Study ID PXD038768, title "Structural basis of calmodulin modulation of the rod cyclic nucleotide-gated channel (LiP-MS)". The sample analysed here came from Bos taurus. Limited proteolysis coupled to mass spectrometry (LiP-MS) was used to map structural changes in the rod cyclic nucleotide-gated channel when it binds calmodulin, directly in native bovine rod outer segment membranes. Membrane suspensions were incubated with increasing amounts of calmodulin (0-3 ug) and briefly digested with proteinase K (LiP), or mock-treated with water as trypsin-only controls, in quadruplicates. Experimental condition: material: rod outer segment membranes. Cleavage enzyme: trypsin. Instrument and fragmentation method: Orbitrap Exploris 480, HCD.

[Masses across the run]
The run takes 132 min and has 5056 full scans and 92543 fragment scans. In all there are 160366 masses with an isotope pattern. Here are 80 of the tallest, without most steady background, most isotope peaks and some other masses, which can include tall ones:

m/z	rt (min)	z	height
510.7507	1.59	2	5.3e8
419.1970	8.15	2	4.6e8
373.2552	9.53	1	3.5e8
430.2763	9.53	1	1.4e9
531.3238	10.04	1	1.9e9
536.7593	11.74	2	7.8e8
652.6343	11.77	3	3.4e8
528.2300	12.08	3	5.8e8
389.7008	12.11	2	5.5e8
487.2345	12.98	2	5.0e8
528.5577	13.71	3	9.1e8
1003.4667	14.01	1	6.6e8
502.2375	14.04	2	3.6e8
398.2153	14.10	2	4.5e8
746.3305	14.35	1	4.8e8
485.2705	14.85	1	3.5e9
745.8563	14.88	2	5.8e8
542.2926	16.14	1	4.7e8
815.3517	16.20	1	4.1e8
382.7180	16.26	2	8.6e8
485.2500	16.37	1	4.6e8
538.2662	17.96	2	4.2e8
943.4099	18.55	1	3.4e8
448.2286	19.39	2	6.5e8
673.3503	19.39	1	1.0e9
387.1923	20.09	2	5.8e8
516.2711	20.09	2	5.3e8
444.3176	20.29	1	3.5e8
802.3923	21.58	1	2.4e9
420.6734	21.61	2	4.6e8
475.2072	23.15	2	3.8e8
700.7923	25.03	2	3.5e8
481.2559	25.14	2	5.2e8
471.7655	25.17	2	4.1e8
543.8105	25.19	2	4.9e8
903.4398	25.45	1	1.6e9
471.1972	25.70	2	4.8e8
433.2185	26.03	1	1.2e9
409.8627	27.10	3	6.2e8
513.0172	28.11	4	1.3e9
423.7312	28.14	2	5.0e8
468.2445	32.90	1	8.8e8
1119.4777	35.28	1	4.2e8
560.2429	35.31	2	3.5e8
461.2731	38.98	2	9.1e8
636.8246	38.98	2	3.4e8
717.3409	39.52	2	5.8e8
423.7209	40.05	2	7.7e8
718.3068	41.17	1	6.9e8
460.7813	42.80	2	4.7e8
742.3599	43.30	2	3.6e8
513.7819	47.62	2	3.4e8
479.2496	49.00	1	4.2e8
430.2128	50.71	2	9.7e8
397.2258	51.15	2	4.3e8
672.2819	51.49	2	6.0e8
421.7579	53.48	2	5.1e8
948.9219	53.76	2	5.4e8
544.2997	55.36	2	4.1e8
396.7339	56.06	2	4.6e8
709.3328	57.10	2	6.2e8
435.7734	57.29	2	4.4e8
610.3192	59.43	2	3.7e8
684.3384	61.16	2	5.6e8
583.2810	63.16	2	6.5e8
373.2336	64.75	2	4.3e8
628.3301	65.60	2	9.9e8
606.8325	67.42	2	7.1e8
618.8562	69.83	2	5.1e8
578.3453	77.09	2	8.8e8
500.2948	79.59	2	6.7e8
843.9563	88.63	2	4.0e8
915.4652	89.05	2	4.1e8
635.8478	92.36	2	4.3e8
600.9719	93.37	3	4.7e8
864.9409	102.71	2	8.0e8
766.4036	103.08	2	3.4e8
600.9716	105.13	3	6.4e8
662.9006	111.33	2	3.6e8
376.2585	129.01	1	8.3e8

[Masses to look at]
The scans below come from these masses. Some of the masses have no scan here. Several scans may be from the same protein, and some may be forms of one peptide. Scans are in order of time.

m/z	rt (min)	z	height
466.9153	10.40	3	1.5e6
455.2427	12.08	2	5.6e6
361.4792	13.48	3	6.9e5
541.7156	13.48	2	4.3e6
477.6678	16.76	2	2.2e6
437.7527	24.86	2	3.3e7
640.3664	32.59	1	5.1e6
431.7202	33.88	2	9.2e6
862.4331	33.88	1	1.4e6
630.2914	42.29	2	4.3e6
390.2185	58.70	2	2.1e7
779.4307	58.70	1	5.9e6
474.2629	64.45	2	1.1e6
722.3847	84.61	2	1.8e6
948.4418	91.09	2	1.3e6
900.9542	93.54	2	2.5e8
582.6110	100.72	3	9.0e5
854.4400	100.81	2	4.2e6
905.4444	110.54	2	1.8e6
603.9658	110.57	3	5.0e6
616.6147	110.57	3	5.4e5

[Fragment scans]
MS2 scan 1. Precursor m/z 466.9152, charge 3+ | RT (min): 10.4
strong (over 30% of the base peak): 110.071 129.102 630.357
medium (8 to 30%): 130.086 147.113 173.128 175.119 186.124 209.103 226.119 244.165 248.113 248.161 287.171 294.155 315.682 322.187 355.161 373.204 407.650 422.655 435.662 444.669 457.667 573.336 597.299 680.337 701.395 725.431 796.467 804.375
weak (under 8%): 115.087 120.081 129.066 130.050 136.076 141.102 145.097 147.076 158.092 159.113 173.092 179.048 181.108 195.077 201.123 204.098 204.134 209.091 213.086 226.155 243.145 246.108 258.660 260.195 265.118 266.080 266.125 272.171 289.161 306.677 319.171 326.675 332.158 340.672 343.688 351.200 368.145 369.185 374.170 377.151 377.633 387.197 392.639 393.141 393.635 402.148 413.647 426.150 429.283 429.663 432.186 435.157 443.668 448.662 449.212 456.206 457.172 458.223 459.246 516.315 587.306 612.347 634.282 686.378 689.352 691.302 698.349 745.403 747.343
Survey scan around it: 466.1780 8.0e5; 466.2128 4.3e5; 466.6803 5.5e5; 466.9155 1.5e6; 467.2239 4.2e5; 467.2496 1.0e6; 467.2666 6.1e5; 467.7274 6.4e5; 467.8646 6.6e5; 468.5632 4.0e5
First choice: KNPQETAGGSGKPK
ID confidence: 0.99
Other candidates: none
Protein: Metabotropic glycine receptor (GPR158, E1BBQ2)
Ion assignments: y1-H2O at 129.102; y7 at 630.357; y1 at 147.113; b2-NH3 at 226.119; b5 at 597.299; y2 at 244.165; y8 at 701.395; y1-NH3 at 130.086; b3-H2O at 322.187; b6-H2O at 680.337; int. PQE at 355.161; y7 2+ at 315.682; y6 at 573.336; y6 2+ at 287.171; b6-H2O 2+ at 340.672; b6 at 698.349; y7-H2O at 612.347; y5 at 516.315; y4 at 429.283; y5 2+ at 258.660; y7-H2O 2+ at 306.677; b2 at 243.145; y2-H2O at 226.155; y8 2+ at 351.200; int. PQET at 456.206

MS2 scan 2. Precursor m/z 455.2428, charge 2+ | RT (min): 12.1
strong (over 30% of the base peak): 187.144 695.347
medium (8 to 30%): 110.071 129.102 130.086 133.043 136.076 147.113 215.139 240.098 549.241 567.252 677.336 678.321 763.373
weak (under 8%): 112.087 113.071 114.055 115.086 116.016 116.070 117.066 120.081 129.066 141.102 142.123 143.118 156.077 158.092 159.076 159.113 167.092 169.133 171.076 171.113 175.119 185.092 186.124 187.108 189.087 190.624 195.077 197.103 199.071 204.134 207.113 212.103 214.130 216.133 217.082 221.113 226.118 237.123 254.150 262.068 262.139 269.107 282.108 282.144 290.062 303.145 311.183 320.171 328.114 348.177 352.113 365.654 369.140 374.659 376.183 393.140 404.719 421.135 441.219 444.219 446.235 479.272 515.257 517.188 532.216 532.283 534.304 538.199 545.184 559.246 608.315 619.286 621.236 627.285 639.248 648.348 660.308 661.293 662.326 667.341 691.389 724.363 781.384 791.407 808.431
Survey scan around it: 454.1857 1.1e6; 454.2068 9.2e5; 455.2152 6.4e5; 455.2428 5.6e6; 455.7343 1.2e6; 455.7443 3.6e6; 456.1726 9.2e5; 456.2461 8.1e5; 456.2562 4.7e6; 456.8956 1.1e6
First choice: TIYRNDK
ID confidence: 0.99
Other candidates: none
Protein: Ras-related protein Rab-3A (RAB3A, P11023)
Ion assignments: a2 at 187.144; y5 at 695.347; y1-H2O at 129.102; y5-NH3 at 678.321; int. YRND at 549.241; Imm-Y at 136.076; y1 at 147.113; y1-NH3 at 130.086; b6 at 763.373; y5-H2O at 677.336; b2 at 215.139; y6 at 808.431; y6 2+ at 404.719; y4 at 532.283; y5 2+ at 348.177; y6-NH3 at 791.407; Imm-R-NH3 at 112.087; y3 at 376.183; precursor-H2O 2+ at 446.235; y2 at 262.139; int. YR at 320.171; y4-NH3 at 515.257; b4 at 534.304; b5 at 648.348
Further peaks fit a co-eluting peptide: GRPPAEEGEHER [z=3] - y1 at 175.119; b2 at 214.130; b3 at 311.183; y3 at 441.219; b5 at 479.272; b6 at 608.315; y5 at 627.285

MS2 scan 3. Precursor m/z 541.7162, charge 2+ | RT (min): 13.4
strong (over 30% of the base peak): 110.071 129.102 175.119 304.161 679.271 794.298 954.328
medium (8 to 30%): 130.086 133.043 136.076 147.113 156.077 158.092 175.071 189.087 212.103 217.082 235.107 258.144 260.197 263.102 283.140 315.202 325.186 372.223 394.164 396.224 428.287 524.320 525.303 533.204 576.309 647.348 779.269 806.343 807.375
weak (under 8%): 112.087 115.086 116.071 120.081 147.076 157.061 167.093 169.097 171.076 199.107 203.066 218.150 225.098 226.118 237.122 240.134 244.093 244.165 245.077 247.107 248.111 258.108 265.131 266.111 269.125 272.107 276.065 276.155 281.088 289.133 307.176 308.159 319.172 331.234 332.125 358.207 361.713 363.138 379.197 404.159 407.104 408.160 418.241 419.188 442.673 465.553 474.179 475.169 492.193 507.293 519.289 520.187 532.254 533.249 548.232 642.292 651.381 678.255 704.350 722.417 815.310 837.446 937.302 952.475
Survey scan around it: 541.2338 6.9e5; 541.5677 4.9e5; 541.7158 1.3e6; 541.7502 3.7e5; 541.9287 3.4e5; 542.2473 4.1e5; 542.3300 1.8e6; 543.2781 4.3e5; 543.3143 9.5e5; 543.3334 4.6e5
First choice: KC[+57.0215]DMEDER
ID confidence: 0.99
Other candidates: none
Protein: Ras-related protein Rab-3A (RAB3A, P11023) (or a close relative)
Ion assignments: y7 at 954.328; y2 at 304.161; y6 at 794.298; y5 at 679.271; y1 at 175.119; Imm-C(cam) at 133.043; b6 at 779.269; precursor-NH3 2+ at 533.204; y1-NH3 at 158.092; y4 at 548.232; y7-NH3 at 937.302; b2 at 289.133; y3 at 419.188; b2-NH3 at 272.107; Imm-R-NH3 at 112.087; int. C[+57.0215]DM at 407.104; b3 at 404.159

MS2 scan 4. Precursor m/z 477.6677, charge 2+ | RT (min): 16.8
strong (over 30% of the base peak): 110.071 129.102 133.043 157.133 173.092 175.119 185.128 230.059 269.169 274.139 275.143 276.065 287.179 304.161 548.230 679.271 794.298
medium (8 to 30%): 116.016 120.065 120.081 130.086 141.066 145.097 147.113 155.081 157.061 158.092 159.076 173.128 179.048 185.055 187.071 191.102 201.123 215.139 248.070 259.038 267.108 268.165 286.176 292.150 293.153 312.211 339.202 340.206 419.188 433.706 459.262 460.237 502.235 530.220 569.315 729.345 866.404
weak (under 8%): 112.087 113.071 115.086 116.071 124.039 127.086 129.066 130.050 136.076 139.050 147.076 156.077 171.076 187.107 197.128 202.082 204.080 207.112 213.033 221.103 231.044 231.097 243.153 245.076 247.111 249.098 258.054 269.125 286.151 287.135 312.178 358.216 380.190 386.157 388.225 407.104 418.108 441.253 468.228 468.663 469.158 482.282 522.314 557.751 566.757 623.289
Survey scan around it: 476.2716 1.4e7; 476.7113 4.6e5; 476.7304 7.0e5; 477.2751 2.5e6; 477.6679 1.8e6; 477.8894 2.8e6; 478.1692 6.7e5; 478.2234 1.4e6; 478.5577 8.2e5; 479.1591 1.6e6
Relative to scan 3, the neutral mass is about 128.10 Da lighter. Recurring here: scan 3's y1, y2, y3, y4, y5 and y6. Moved by the same mass: that scan's b3 to 276.065 (b2 here).
First choice: C[+57.0215]DMEDER
ID confidence: 0.99
Other candidates: none
Protein: Ras-related protein Rab-3A (RAB3A, P11023) (or a close relative)
Ion assignments: y2 at 304.161; y5 at 679.271; y1 at 175.119; a1 at 133.043; y6 at 794.298; y4 at 548.230; b2 at 276.065; y3 at 419.188; y4-H2O at 530.220; y1-NH3 at 158.092; a2 at 248.070; Imm-R-NH3 at 112.087; y2-NH3 at 287.135; b2-H2O at 258.054; b3 at 407.104; precursor-H2O 2+ at 468.663; y2-H2O at 286.151; precursor-NH3 2+ at 469.158
Further peaks fit a co-eluting peptide: GEIEHHC[+57.0215]SGLHR [z=3] - b2 at 187.071; y2 at 312.178; y4 at 482.282; y5 at 569.315; y6 at 729.345; y7 at 866.404

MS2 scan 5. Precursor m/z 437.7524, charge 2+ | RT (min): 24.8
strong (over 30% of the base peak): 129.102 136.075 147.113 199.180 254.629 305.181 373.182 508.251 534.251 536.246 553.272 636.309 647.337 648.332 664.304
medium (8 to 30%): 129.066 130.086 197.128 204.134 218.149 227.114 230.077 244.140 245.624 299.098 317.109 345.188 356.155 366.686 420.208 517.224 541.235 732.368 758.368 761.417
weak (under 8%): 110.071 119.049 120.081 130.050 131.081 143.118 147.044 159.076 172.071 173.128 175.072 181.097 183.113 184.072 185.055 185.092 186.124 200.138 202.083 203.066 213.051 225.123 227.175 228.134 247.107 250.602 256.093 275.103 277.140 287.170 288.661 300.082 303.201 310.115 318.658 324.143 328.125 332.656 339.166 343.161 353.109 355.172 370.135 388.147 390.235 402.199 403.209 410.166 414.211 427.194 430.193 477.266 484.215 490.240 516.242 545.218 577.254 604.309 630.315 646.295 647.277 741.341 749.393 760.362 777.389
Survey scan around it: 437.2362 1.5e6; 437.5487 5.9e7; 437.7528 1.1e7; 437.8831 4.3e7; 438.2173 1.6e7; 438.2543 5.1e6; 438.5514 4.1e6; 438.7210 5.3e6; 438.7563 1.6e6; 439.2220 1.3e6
First choice: IIGNSSVGK
ID confidence: 0.75
Other candidates: LIGNSSVGK - 0.15
Protein: Ras-related protein Rab-3A (RAB3A, P11023) (or a close relative)
Ion assignments, taking the likeliest candidate: y7 at 648.332; y1-H2O at 129.102; y1 at 147.113; a2 at 199.180; y1-NH3 at 130.086; y8 at 761.417; y2 at 204.134; y3 at 303.201; y7-H2O at 630.315; b2 at 227.175; y5 at 477.266; y4 at 390.235; y2-H2O at 186.124

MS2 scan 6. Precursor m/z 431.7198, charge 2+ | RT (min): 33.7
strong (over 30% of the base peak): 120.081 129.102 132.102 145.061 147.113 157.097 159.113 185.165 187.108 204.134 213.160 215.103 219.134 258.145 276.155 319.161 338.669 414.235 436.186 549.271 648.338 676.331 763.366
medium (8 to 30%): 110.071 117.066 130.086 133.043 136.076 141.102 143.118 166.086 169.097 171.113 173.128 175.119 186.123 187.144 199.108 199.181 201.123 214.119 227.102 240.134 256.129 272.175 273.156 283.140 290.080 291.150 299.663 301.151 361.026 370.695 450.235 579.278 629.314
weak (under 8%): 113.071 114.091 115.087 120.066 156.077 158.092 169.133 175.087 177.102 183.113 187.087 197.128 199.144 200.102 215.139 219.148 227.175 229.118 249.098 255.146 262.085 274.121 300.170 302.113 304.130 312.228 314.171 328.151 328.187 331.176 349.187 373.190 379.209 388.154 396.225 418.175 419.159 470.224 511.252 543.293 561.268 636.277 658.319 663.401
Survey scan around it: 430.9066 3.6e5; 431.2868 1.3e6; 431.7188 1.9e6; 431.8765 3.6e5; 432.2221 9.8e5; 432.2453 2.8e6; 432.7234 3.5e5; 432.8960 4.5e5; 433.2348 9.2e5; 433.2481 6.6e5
First choice: VDVIC[+57.0215]EK
ID confidence: 0.99
Other candidates: none
Protein: Ras-related protein Rab-3A (RAB3A, P11023)
Ion assignments: y1-H2O at 129.102; y3 at 436.186; a2 at 187.108; y6 at 763.366; b2 at 215.103; y2-H2O at 258.145; y1 at 147.113; y2 at 276.155; y4 at 549.271; y5 at 648.338; y1-NH3 at 130.086; Imm-C(cam) at 133.043; int. DVI at 328.187; y3-H2O at 418.175; y3-NH3 at 419.159; b3 at 314.171; int. VIC[+57.0215] at 373.190

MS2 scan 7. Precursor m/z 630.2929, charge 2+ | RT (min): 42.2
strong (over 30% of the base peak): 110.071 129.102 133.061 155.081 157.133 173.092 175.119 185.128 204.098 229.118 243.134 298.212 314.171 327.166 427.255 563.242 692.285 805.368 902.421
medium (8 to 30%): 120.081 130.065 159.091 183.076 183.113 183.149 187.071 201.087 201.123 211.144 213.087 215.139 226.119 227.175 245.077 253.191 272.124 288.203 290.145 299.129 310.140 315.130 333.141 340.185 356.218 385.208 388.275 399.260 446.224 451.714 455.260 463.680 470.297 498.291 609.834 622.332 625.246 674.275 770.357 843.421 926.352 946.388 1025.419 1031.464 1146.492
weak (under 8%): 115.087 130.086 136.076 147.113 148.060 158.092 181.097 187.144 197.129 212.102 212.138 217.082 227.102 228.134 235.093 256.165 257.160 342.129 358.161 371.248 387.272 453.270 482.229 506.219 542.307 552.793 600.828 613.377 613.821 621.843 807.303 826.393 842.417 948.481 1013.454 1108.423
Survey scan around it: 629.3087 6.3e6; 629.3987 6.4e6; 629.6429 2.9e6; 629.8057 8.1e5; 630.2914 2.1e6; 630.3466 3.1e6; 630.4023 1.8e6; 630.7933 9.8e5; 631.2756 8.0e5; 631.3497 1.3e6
First choice: IDEPLEGSEDR
ID confidence: 0.99
Other candidates: none
Protein: Heterogeneous nuclear ribonucleoprotein K (HNRNPK, Q3T0D0)
Ion assignments: y8 at 902.421; y6 at 692.285; y5 at 563.242; b2 at 229.118; y1 at 175.119; y7 at 805.368; y8 2+ at 451.714; a2 at 201.123; y10 at 1146.492; y9 at 1031.464; y6-H2O at 674.275; y2 at 290.145; int. EPL at 340.185; b3 at 358.161; y9-H2O at 1013.454; y4 at 506.219; y1-NH3 at 158.092; int. DEP at 342.129

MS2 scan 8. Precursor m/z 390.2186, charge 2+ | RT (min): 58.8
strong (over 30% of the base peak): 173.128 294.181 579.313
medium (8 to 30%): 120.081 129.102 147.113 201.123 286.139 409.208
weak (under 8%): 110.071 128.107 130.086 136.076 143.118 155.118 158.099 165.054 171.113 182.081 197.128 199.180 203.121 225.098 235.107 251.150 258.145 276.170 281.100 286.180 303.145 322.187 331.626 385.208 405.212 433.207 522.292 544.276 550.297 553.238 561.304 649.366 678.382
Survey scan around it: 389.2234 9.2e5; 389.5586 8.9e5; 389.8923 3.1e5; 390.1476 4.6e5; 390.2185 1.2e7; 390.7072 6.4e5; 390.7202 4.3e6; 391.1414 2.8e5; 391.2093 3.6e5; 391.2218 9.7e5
First choice: TVGIDFK
ID confidence: 0.99
Other candidates: none
Protein: Ras-related protein Rab-3A (RAB3A, P11023) (or a close relative)
Ion assignments: a2 at 173.128; y5 at 579.313; y2 at 294.181; int. GID at 286.139; y1-H2O at 129.102; y1 at 147.113; y3 at 409.208; b2 at 201.123; Imm-F at 120.081; int. GI-CO at 143.118; int. GI at 171.113; y6 at 678.382; y1-NH3 at 130.086; y2-H2O at 276.170; y4 at 522.292; b3 at 258.145; int. GIDF at 433.207; int. VGID at 385.208; y5-H2O at 561.304

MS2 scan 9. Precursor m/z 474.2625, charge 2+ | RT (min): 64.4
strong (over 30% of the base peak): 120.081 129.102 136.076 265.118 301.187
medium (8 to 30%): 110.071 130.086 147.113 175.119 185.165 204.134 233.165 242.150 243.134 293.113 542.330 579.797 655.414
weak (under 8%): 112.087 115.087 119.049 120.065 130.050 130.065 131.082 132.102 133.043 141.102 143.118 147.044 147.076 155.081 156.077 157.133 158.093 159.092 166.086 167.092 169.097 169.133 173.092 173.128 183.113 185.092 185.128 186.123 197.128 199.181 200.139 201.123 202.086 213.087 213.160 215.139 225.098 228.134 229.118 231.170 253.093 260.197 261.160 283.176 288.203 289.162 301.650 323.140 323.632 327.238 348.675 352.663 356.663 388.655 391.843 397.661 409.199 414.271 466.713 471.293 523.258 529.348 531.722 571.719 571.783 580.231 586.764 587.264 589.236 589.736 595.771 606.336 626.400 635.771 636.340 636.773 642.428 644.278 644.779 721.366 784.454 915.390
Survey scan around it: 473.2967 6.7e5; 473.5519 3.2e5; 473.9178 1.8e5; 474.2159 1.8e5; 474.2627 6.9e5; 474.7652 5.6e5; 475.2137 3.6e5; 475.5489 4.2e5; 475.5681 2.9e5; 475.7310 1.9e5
First choice: YELAGLPGK
ID confidence: 0.99
Other candidates: none
Protein: Metabotropic glycine receptor (GPR158, E1BBQ2)
Ion assignments: Imm-Y at 136.076; y3 at 301.187; a2 at 265.118; y1-H2O at 129.102; b2 at 293.113; y1 at 147.113; y7 at 655.414; y6 at 542.330; y1-NH3 at 130.086; y2 at 204.134; int. LAG at 242.150; y5 at 471.293; y3-H2O at 283.176; y8 at 784.454; y2-H2O at 186.123; y4 at 414.271

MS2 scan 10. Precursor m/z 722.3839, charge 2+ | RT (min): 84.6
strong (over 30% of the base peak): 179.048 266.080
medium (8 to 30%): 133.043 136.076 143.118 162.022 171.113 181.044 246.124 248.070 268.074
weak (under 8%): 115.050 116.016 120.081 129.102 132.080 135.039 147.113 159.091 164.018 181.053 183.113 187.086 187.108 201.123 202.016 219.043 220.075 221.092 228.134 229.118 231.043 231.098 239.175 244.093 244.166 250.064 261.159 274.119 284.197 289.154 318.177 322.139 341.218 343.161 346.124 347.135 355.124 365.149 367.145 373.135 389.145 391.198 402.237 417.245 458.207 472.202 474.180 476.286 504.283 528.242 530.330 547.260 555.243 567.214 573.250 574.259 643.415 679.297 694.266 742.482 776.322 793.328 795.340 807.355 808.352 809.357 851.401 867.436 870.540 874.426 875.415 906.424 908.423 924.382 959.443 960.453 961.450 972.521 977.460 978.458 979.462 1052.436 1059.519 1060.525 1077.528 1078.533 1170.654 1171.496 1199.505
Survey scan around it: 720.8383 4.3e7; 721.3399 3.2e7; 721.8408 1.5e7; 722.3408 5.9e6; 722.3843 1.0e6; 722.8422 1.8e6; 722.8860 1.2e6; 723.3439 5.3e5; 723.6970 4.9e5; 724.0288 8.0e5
First choice: SWDNAQVILVGNK
ID confidence: 0.45
Other candidates: SWDNAQVLLVGNK - 0.45
Protein: Ras-related protein Rab-3A (RAB3A, P11023) (or a close relative)
Ion assignments, taking the likeliest candidate: a2 at 246.124; b2 at 274.119; y3 at 318.177; y1-H2O at 129.102; y1 at 147.113; y11 at 1170.654; y5 at 530.330; y4 at 417.245; y2 at 261.159; y7 at 742.482; y6 at 643.415; b3 at 389.145; Imm-W at 159.091; y8 at 870.540

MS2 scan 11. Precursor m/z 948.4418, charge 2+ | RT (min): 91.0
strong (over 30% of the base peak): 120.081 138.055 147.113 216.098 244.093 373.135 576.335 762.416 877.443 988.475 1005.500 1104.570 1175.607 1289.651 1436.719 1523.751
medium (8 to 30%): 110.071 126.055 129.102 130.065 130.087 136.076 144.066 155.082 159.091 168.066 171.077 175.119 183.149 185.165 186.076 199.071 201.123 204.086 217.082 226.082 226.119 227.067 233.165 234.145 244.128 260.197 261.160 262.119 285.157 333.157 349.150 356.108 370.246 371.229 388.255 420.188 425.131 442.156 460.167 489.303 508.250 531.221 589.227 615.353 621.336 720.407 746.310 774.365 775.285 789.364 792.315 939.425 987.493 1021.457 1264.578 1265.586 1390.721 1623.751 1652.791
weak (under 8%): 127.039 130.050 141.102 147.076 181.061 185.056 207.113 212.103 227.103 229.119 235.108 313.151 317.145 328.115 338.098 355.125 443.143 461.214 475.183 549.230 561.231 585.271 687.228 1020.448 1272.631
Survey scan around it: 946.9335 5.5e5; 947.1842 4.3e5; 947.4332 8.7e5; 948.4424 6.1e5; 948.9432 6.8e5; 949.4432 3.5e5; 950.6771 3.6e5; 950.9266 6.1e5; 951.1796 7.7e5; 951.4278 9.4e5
First choice: NEESFNAVQDWSTQIK
ID confidence: 0.99
Other candidates: none
Protein: Ras-related protein Rab-3A (RAB3A, P11023) (or a close relative)
Ion assignments: y8 at 1005.500; b2 at 244.093; y9 at 1104.570; y11 at 1289.651; y10 at 1175.607; y6 at 762.416; b3 at 373.135; Imm-F at 120.081; a2 at 216.098; y5 at 576.335; y7 at 877.443; y8-NH3 at 988.475; y13 at 1523.751; y12 at 1436.719; y1 at 147.113; y1-H2O at 129.102; y4 at 489.303; b4-H2O at 442.156; b7 at 792.315; b2-H2O at 226.082; y3 at 388.255; b4 at 460.167; b3-NH3 at 356.108; int. ES-H2O at 199.071; y2 at 260.197; Imm-W at 159.091; b7-NH3 at 775.285; y14 at 1652.791; y1-NH3 at 130.087; int. FN at 262.119; b5-H2O at 589.227; b2-NH3 at 227.067; int. SFNA at 420.188; y3-NH3 at 371.229; int. ES at 217.082; int. FNA at 333.157; y8-H2O at 987.493; int. NAV at 285.157; y3-H2O at 370.246; int. SFN at 349.150; b3-H2O at 355.125; int. STQ at 317.145; y11-NH3 at 1272.631; b4-NH3 at 443.143; int. SF at 235.108; int. SF-CO at 207.113

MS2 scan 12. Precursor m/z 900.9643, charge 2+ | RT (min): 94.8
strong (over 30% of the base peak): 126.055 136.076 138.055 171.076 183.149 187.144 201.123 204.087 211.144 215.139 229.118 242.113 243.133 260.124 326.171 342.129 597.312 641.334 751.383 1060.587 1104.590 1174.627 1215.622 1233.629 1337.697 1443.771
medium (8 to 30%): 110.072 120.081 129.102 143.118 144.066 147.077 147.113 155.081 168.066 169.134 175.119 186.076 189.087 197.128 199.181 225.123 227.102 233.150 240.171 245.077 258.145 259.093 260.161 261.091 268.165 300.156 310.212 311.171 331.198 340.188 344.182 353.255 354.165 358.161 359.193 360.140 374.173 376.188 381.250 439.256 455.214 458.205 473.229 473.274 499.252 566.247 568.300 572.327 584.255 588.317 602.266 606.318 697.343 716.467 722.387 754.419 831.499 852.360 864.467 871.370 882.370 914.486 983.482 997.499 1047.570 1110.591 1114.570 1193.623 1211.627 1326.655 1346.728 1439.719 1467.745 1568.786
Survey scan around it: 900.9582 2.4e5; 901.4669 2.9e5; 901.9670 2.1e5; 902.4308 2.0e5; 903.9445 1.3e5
Relative to scan 7, this peptide measures about 541.34 Da heavier. The peaks in common include that scan's b2 and b3. Shifted by that mass: scan 7's y1 to 716.467 (y6 here), y2 to 831.499 (y7 here), y4 to 1047.570 (y9 here), y5 to 1104.590 (y10 here), y6 to 1233.629 (y11 here).
First choice: IDEPLEGSEDRIITIT
ID confidence: 0.99
Other candidates: none
Protein: Heterogeneous nuclear ribonucleoprotein K (HNRNPK, Q3T0D0)
Ion assignments: y10 at 1104.590; y11 at 1233.629; y2-H2O at 215.139; y13 at 1443.771; b2 at 229.118; y11-H2O at 1215.622; int. DEP at 342.129; a2 at 201.123; int. EPL at 340.188; b3 at 358.161; b4 at 455.214; y12 at 1346.728; b13 at 1467.745; b6 at 697.343; b5 at 568.300; y2 at 233.150; y6 at 716.467; y9 at 1047.570; b14 at 1568.786; int. LEG at 300.156; y13 2+ at 722.387; y7 at 831.499

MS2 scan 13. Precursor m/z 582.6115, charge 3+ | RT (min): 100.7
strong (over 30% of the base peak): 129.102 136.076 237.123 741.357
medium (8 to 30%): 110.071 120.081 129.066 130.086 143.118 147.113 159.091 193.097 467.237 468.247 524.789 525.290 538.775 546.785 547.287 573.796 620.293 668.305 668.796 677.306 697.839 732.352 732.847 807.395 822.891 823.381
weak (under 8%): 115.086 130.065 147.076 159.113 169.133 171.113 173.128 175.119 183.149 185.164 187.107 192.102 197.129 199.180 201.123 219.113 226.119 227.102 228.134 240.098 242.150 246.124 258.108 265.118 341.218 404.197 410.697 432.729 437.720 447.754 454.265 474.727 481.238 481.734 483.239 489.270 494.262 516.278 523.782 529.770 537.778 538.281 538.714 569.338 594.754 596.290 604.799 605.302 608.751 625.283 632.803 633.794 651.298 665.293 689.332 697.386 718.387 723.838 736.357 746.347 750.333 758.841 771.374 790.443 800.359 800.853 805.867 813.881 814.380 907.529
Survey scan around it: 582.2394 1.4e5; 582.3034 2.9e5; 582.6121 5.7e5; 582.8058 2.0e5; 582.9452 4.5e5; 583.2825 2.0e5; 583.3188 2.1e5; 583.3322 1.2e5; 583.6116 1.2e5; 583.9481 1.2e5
First choice: no confident match

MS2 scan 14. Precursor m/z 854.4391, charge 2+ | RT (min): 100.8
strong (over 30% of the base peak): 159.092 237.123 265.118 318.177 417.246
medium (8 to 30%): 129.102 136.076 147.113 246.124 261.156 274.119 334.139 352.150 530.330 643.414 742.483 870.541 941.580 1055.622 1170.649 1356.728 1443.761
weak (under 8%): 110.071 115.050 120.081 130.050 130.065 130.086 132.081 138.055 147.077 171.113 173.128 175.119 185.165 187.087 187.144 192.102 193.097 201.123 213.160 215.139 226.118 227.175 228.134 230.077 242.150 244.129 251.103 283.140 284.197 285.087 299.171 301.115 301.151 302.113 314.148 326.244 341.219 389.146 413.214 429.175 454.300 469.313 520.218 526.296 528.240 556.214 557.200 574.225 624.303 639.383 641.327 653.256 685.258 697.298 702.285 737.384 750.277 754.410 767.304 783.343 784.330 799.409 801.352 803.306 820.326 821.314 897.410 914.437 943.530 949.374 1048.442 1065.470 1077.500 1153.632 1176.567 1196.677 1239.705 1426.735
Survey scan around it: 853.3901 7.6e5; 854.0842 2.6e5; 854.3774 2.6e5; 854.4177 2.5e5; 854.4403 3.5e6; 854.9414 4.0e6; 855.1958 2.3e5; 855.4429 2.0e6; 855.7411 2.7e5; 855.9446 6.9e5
First choice: TYSWDNAQVLLVGNK
ID confidence: 0.70
Other candidates: TYSWDNAQVILVGNK - 0.25
Protein: Ras-related protein Rab-3A (RAB3A, P11023) (or a close relative)
Ion assignments, taking the likeliest candidate: a2 at 237.123; y3 at 318.177; y4 at 417.246; b2 at 265.118; Imm-W at 159.092; y6 at 643.414; y1-H2O at 129.102; y11 at 1170.649; y5 at 530.330; y7 at 742.483; y13 at 1443.761; Imm-Y at 136.076; int. SW-CO at 246.124; int. SW at 274.119; y8 at 870.541; y9 at 941.580; y10 at 1055.622; y1 at 147.113; b3 at 352.150; y12 at 1356.728; b3-H2O at 334.139; y2 at 261.156; int. SWD at 389.146; int. WD at 302.113; int. DNAQ at 429.175; y1-NH3 at 130.086; y11-NH3 at 1153.632; b4-H2O at 520.218; y2-NH3 at 244.129; int. VL at 213.160; int. NAQ at 314.148; int. NAQV at 413.214; int. VL-CO at 185.165; b6-NH3 at 750.277; b7-H2O at 820.326; y3-NH3 at 301.151; int. QV at 228.134; y13-NH3 at 1426.735; int. LL at 227.175; int. AQV at 299.171; int. QVL at 341.219; int. DN at 230.077; int. VLL at 326.244; int. YS at 251.103; int. QVLL at 454.300; b6 at 767.304; b7-NH3 at 821.314; int. DNA at 301.115; b8-NH3 at 949.374; b5 at 653.256; b9-NH3 at 1048.442; b9 at 1065.470

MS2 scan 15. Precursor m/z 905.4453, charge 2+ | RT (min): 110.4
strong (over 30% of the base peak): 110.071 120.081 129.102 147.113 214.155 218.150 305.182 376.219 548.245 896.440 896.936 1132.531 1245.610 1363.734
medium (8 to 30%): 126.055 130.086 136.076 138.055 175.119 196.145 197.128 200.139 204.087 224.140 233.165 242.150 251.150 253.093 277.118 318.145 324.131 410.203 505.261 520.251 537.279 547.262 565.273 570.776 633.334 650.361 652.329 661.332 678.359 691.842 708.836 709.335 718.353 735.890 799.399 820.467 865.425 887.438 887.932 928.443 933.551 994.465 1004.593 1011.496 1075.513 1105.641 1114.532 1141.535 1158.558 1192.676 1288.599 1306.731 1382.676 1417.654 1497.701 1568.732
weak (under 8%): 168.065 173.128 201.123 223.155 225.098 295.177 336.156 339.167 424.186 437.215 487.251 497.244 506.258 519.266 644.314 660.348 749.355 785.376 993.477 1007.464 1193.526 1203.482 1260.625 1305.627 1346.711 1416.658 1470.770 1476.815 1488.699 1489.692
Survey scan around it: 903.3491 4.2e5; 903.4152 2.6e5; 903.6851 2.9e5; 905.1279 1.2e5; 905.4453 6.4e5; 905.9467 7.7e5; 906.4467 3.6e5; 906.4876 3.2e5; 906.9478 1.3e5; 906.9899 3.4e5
First choice: QLADHLGFEFFEASAK
ID confidence: 0.99
Other candidates: none
Protein: Ras-related protein Rab-3A (RAB3A, P11023)
Ion assignments: Imm-F at 120.081; y10 at 1132.531; precursor-NH3 2+ at 896.936; b5-NH3 at 548.245; y1-H2O at 129.102; y1 at 147.113; Imm-H at 110.071; y3 at 305.182; y4 at 376.219; precursor-H2O 2+ at 896.440; y2 at 218.150; y11 at 1245.610; a2 at 214.155; y1-NH3 at 130.086; b4-H2O at 410.203; b10-NH3 at 1141.535; b9-NH3 at 994.465; b5 at 565.273; y12 at 1382.676; b6-NH3 at 661.332; y5 at 505.261; b6 at 678.359; b5-H2O at 547.262; b12-NH3 at 1417.654; b2 at 242.150; y7 at 799.399; int. FE at 277.118; y12 2+ at 691.842; b11-NH3 at 1288.599; y6 at 652.329; y8 at 928.443; b7-NH3 at 718.353; y14 at 1568.732; a6 at 650.361; int. ADH at 324.131; b9 at 1011.496; y9 at 1075.513; b2-H2O at 224.140; b12-H2O 2+ M+1 at 709.335; int. DH at 253.093; b10-H2O 2+ at 570.776; b10 at 1158.558; y2-H2O at 200.139; int. HL at 251.150; b8-NH3 at 865.425; y13 at 1497.701; b12-H2O 2+ at 708.836; a5 at 537.279; b6-H2O at 660.348; int. FEF at 424.186; y5-H2O at 487.251; b9-H2O 2+ at 497.244; int. LADH at 437.215; int. DH-CO at 225.098; b9-H2O at 993.477; b3-H2O at 295.177; y2-NH3 at 201.123; b12-H2O at 1416.658; b11 at 1305.627; b11-H2O 2+ at 644.314; y13 2+ at 749.355; int. HL-CO at 223.155

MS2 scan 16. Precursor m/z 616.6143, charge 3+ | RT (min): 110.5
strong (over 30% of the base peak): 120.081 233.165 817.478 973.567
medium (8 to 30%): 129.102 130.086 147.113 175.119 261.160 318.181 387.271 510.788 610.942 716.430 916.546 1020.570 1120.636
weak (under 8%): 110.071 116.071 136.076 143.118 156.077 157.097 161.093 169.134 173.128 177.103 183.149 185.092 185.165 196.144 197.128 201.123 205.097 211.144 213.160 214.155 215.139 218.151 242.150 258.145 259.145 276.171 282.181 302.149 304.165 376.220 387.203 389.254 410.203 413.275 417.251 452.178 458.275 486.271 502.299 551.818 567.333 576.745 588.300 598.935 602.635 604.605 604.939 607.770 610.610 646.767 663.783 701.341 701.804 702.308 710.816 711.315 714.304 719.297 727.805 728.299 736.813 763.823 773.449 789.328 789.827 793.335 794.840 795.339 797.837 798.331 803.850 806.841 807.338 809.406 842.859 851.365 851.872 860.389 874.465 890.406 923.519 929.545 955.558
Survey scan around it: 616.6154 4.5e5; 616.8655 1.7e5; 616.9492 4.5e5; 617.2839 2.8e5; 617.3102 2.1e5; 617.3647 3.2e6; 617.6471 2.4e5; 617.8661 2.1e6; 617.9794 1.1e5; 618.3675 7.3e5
First choice: no confident match

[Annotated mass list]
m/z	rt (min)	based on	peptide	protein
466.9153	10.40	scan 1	KNPQETAGGSGKPK	GPR158
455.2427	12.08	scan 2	TIYRNDK	RAB3A
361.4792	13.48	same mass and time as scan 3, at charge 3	KC[+57.0215]DMEDER	RAB3A (or a close relative)
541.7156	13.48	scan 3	KC[+57.0215]DMEDER	RAB3A (or a close relative)
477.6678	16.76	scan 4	C[+57.0215]DMEDER	RAB3A (or a close relative)
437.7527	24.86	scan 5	IIGNSSVGK (I or L uncertain)	RAB3A (or a close relative)
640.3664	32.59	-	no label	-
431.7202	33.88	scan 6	VDVIC[+57.0215]EK	RAB3A
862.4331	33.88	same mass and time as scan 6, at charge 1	VDVIC[+57.0215]EK	RAB3A
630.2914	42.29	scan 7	IDEPLEGSEDR	HNRNPK
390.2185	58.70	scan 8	TVGIDFK	RAB3A (or a close relative)
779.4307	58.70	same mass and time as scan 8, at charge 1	TVGIDFK	RAB3A (or a close relative)
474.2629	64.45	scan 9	YELAGLPGK	GPR158
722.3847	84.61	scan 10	SWDNAQVILVGNK (I or L uncertain)	RAB3A (or a close relative)
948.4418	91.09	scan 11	NEESFNAVQDWSTQIK	RAB3A (or a close relative)
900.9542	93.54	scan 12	IDEPLEGSEDRIITIT	HNRNPK
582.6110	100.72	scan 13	no label	-
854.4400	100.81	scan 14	TYSWDNAQVLLVGNK (I or L uncertain)	RAB3A (or a close relative)
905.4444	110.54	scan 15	QLADHLGFEFFEASAK	RAB3A
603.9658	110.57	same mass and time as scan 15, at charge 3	QLADHLGFEFFEASAK	RAB3A
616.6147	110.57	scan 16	no label	-

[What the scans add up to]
- Scans 1 and 9: 2 peptides of Metabotropic glycine receptor (GPR158, E1BBQ2). These scans cover residues 103-111 and 790-803 of its 1216 residues.
- Scans 2, 3, 4, 5, 6, 8, 10, 11, 14 and 15: 10 peptides of Ras-related protein Rab-3A (RAB3A, P11023). These scans cover residues 27-35, 54-60, 63-69, 106-143, 152-167 and 180-186 of its 220 residues. 7 of the peptides could also come from a close relative.
- Scans 7 and 12: 2 peptides of Heterogeneous nuclear ribonucleoprotein K (HNRNPK, Q3T0D0). These scans cover residues 423-438 of its 464 residues.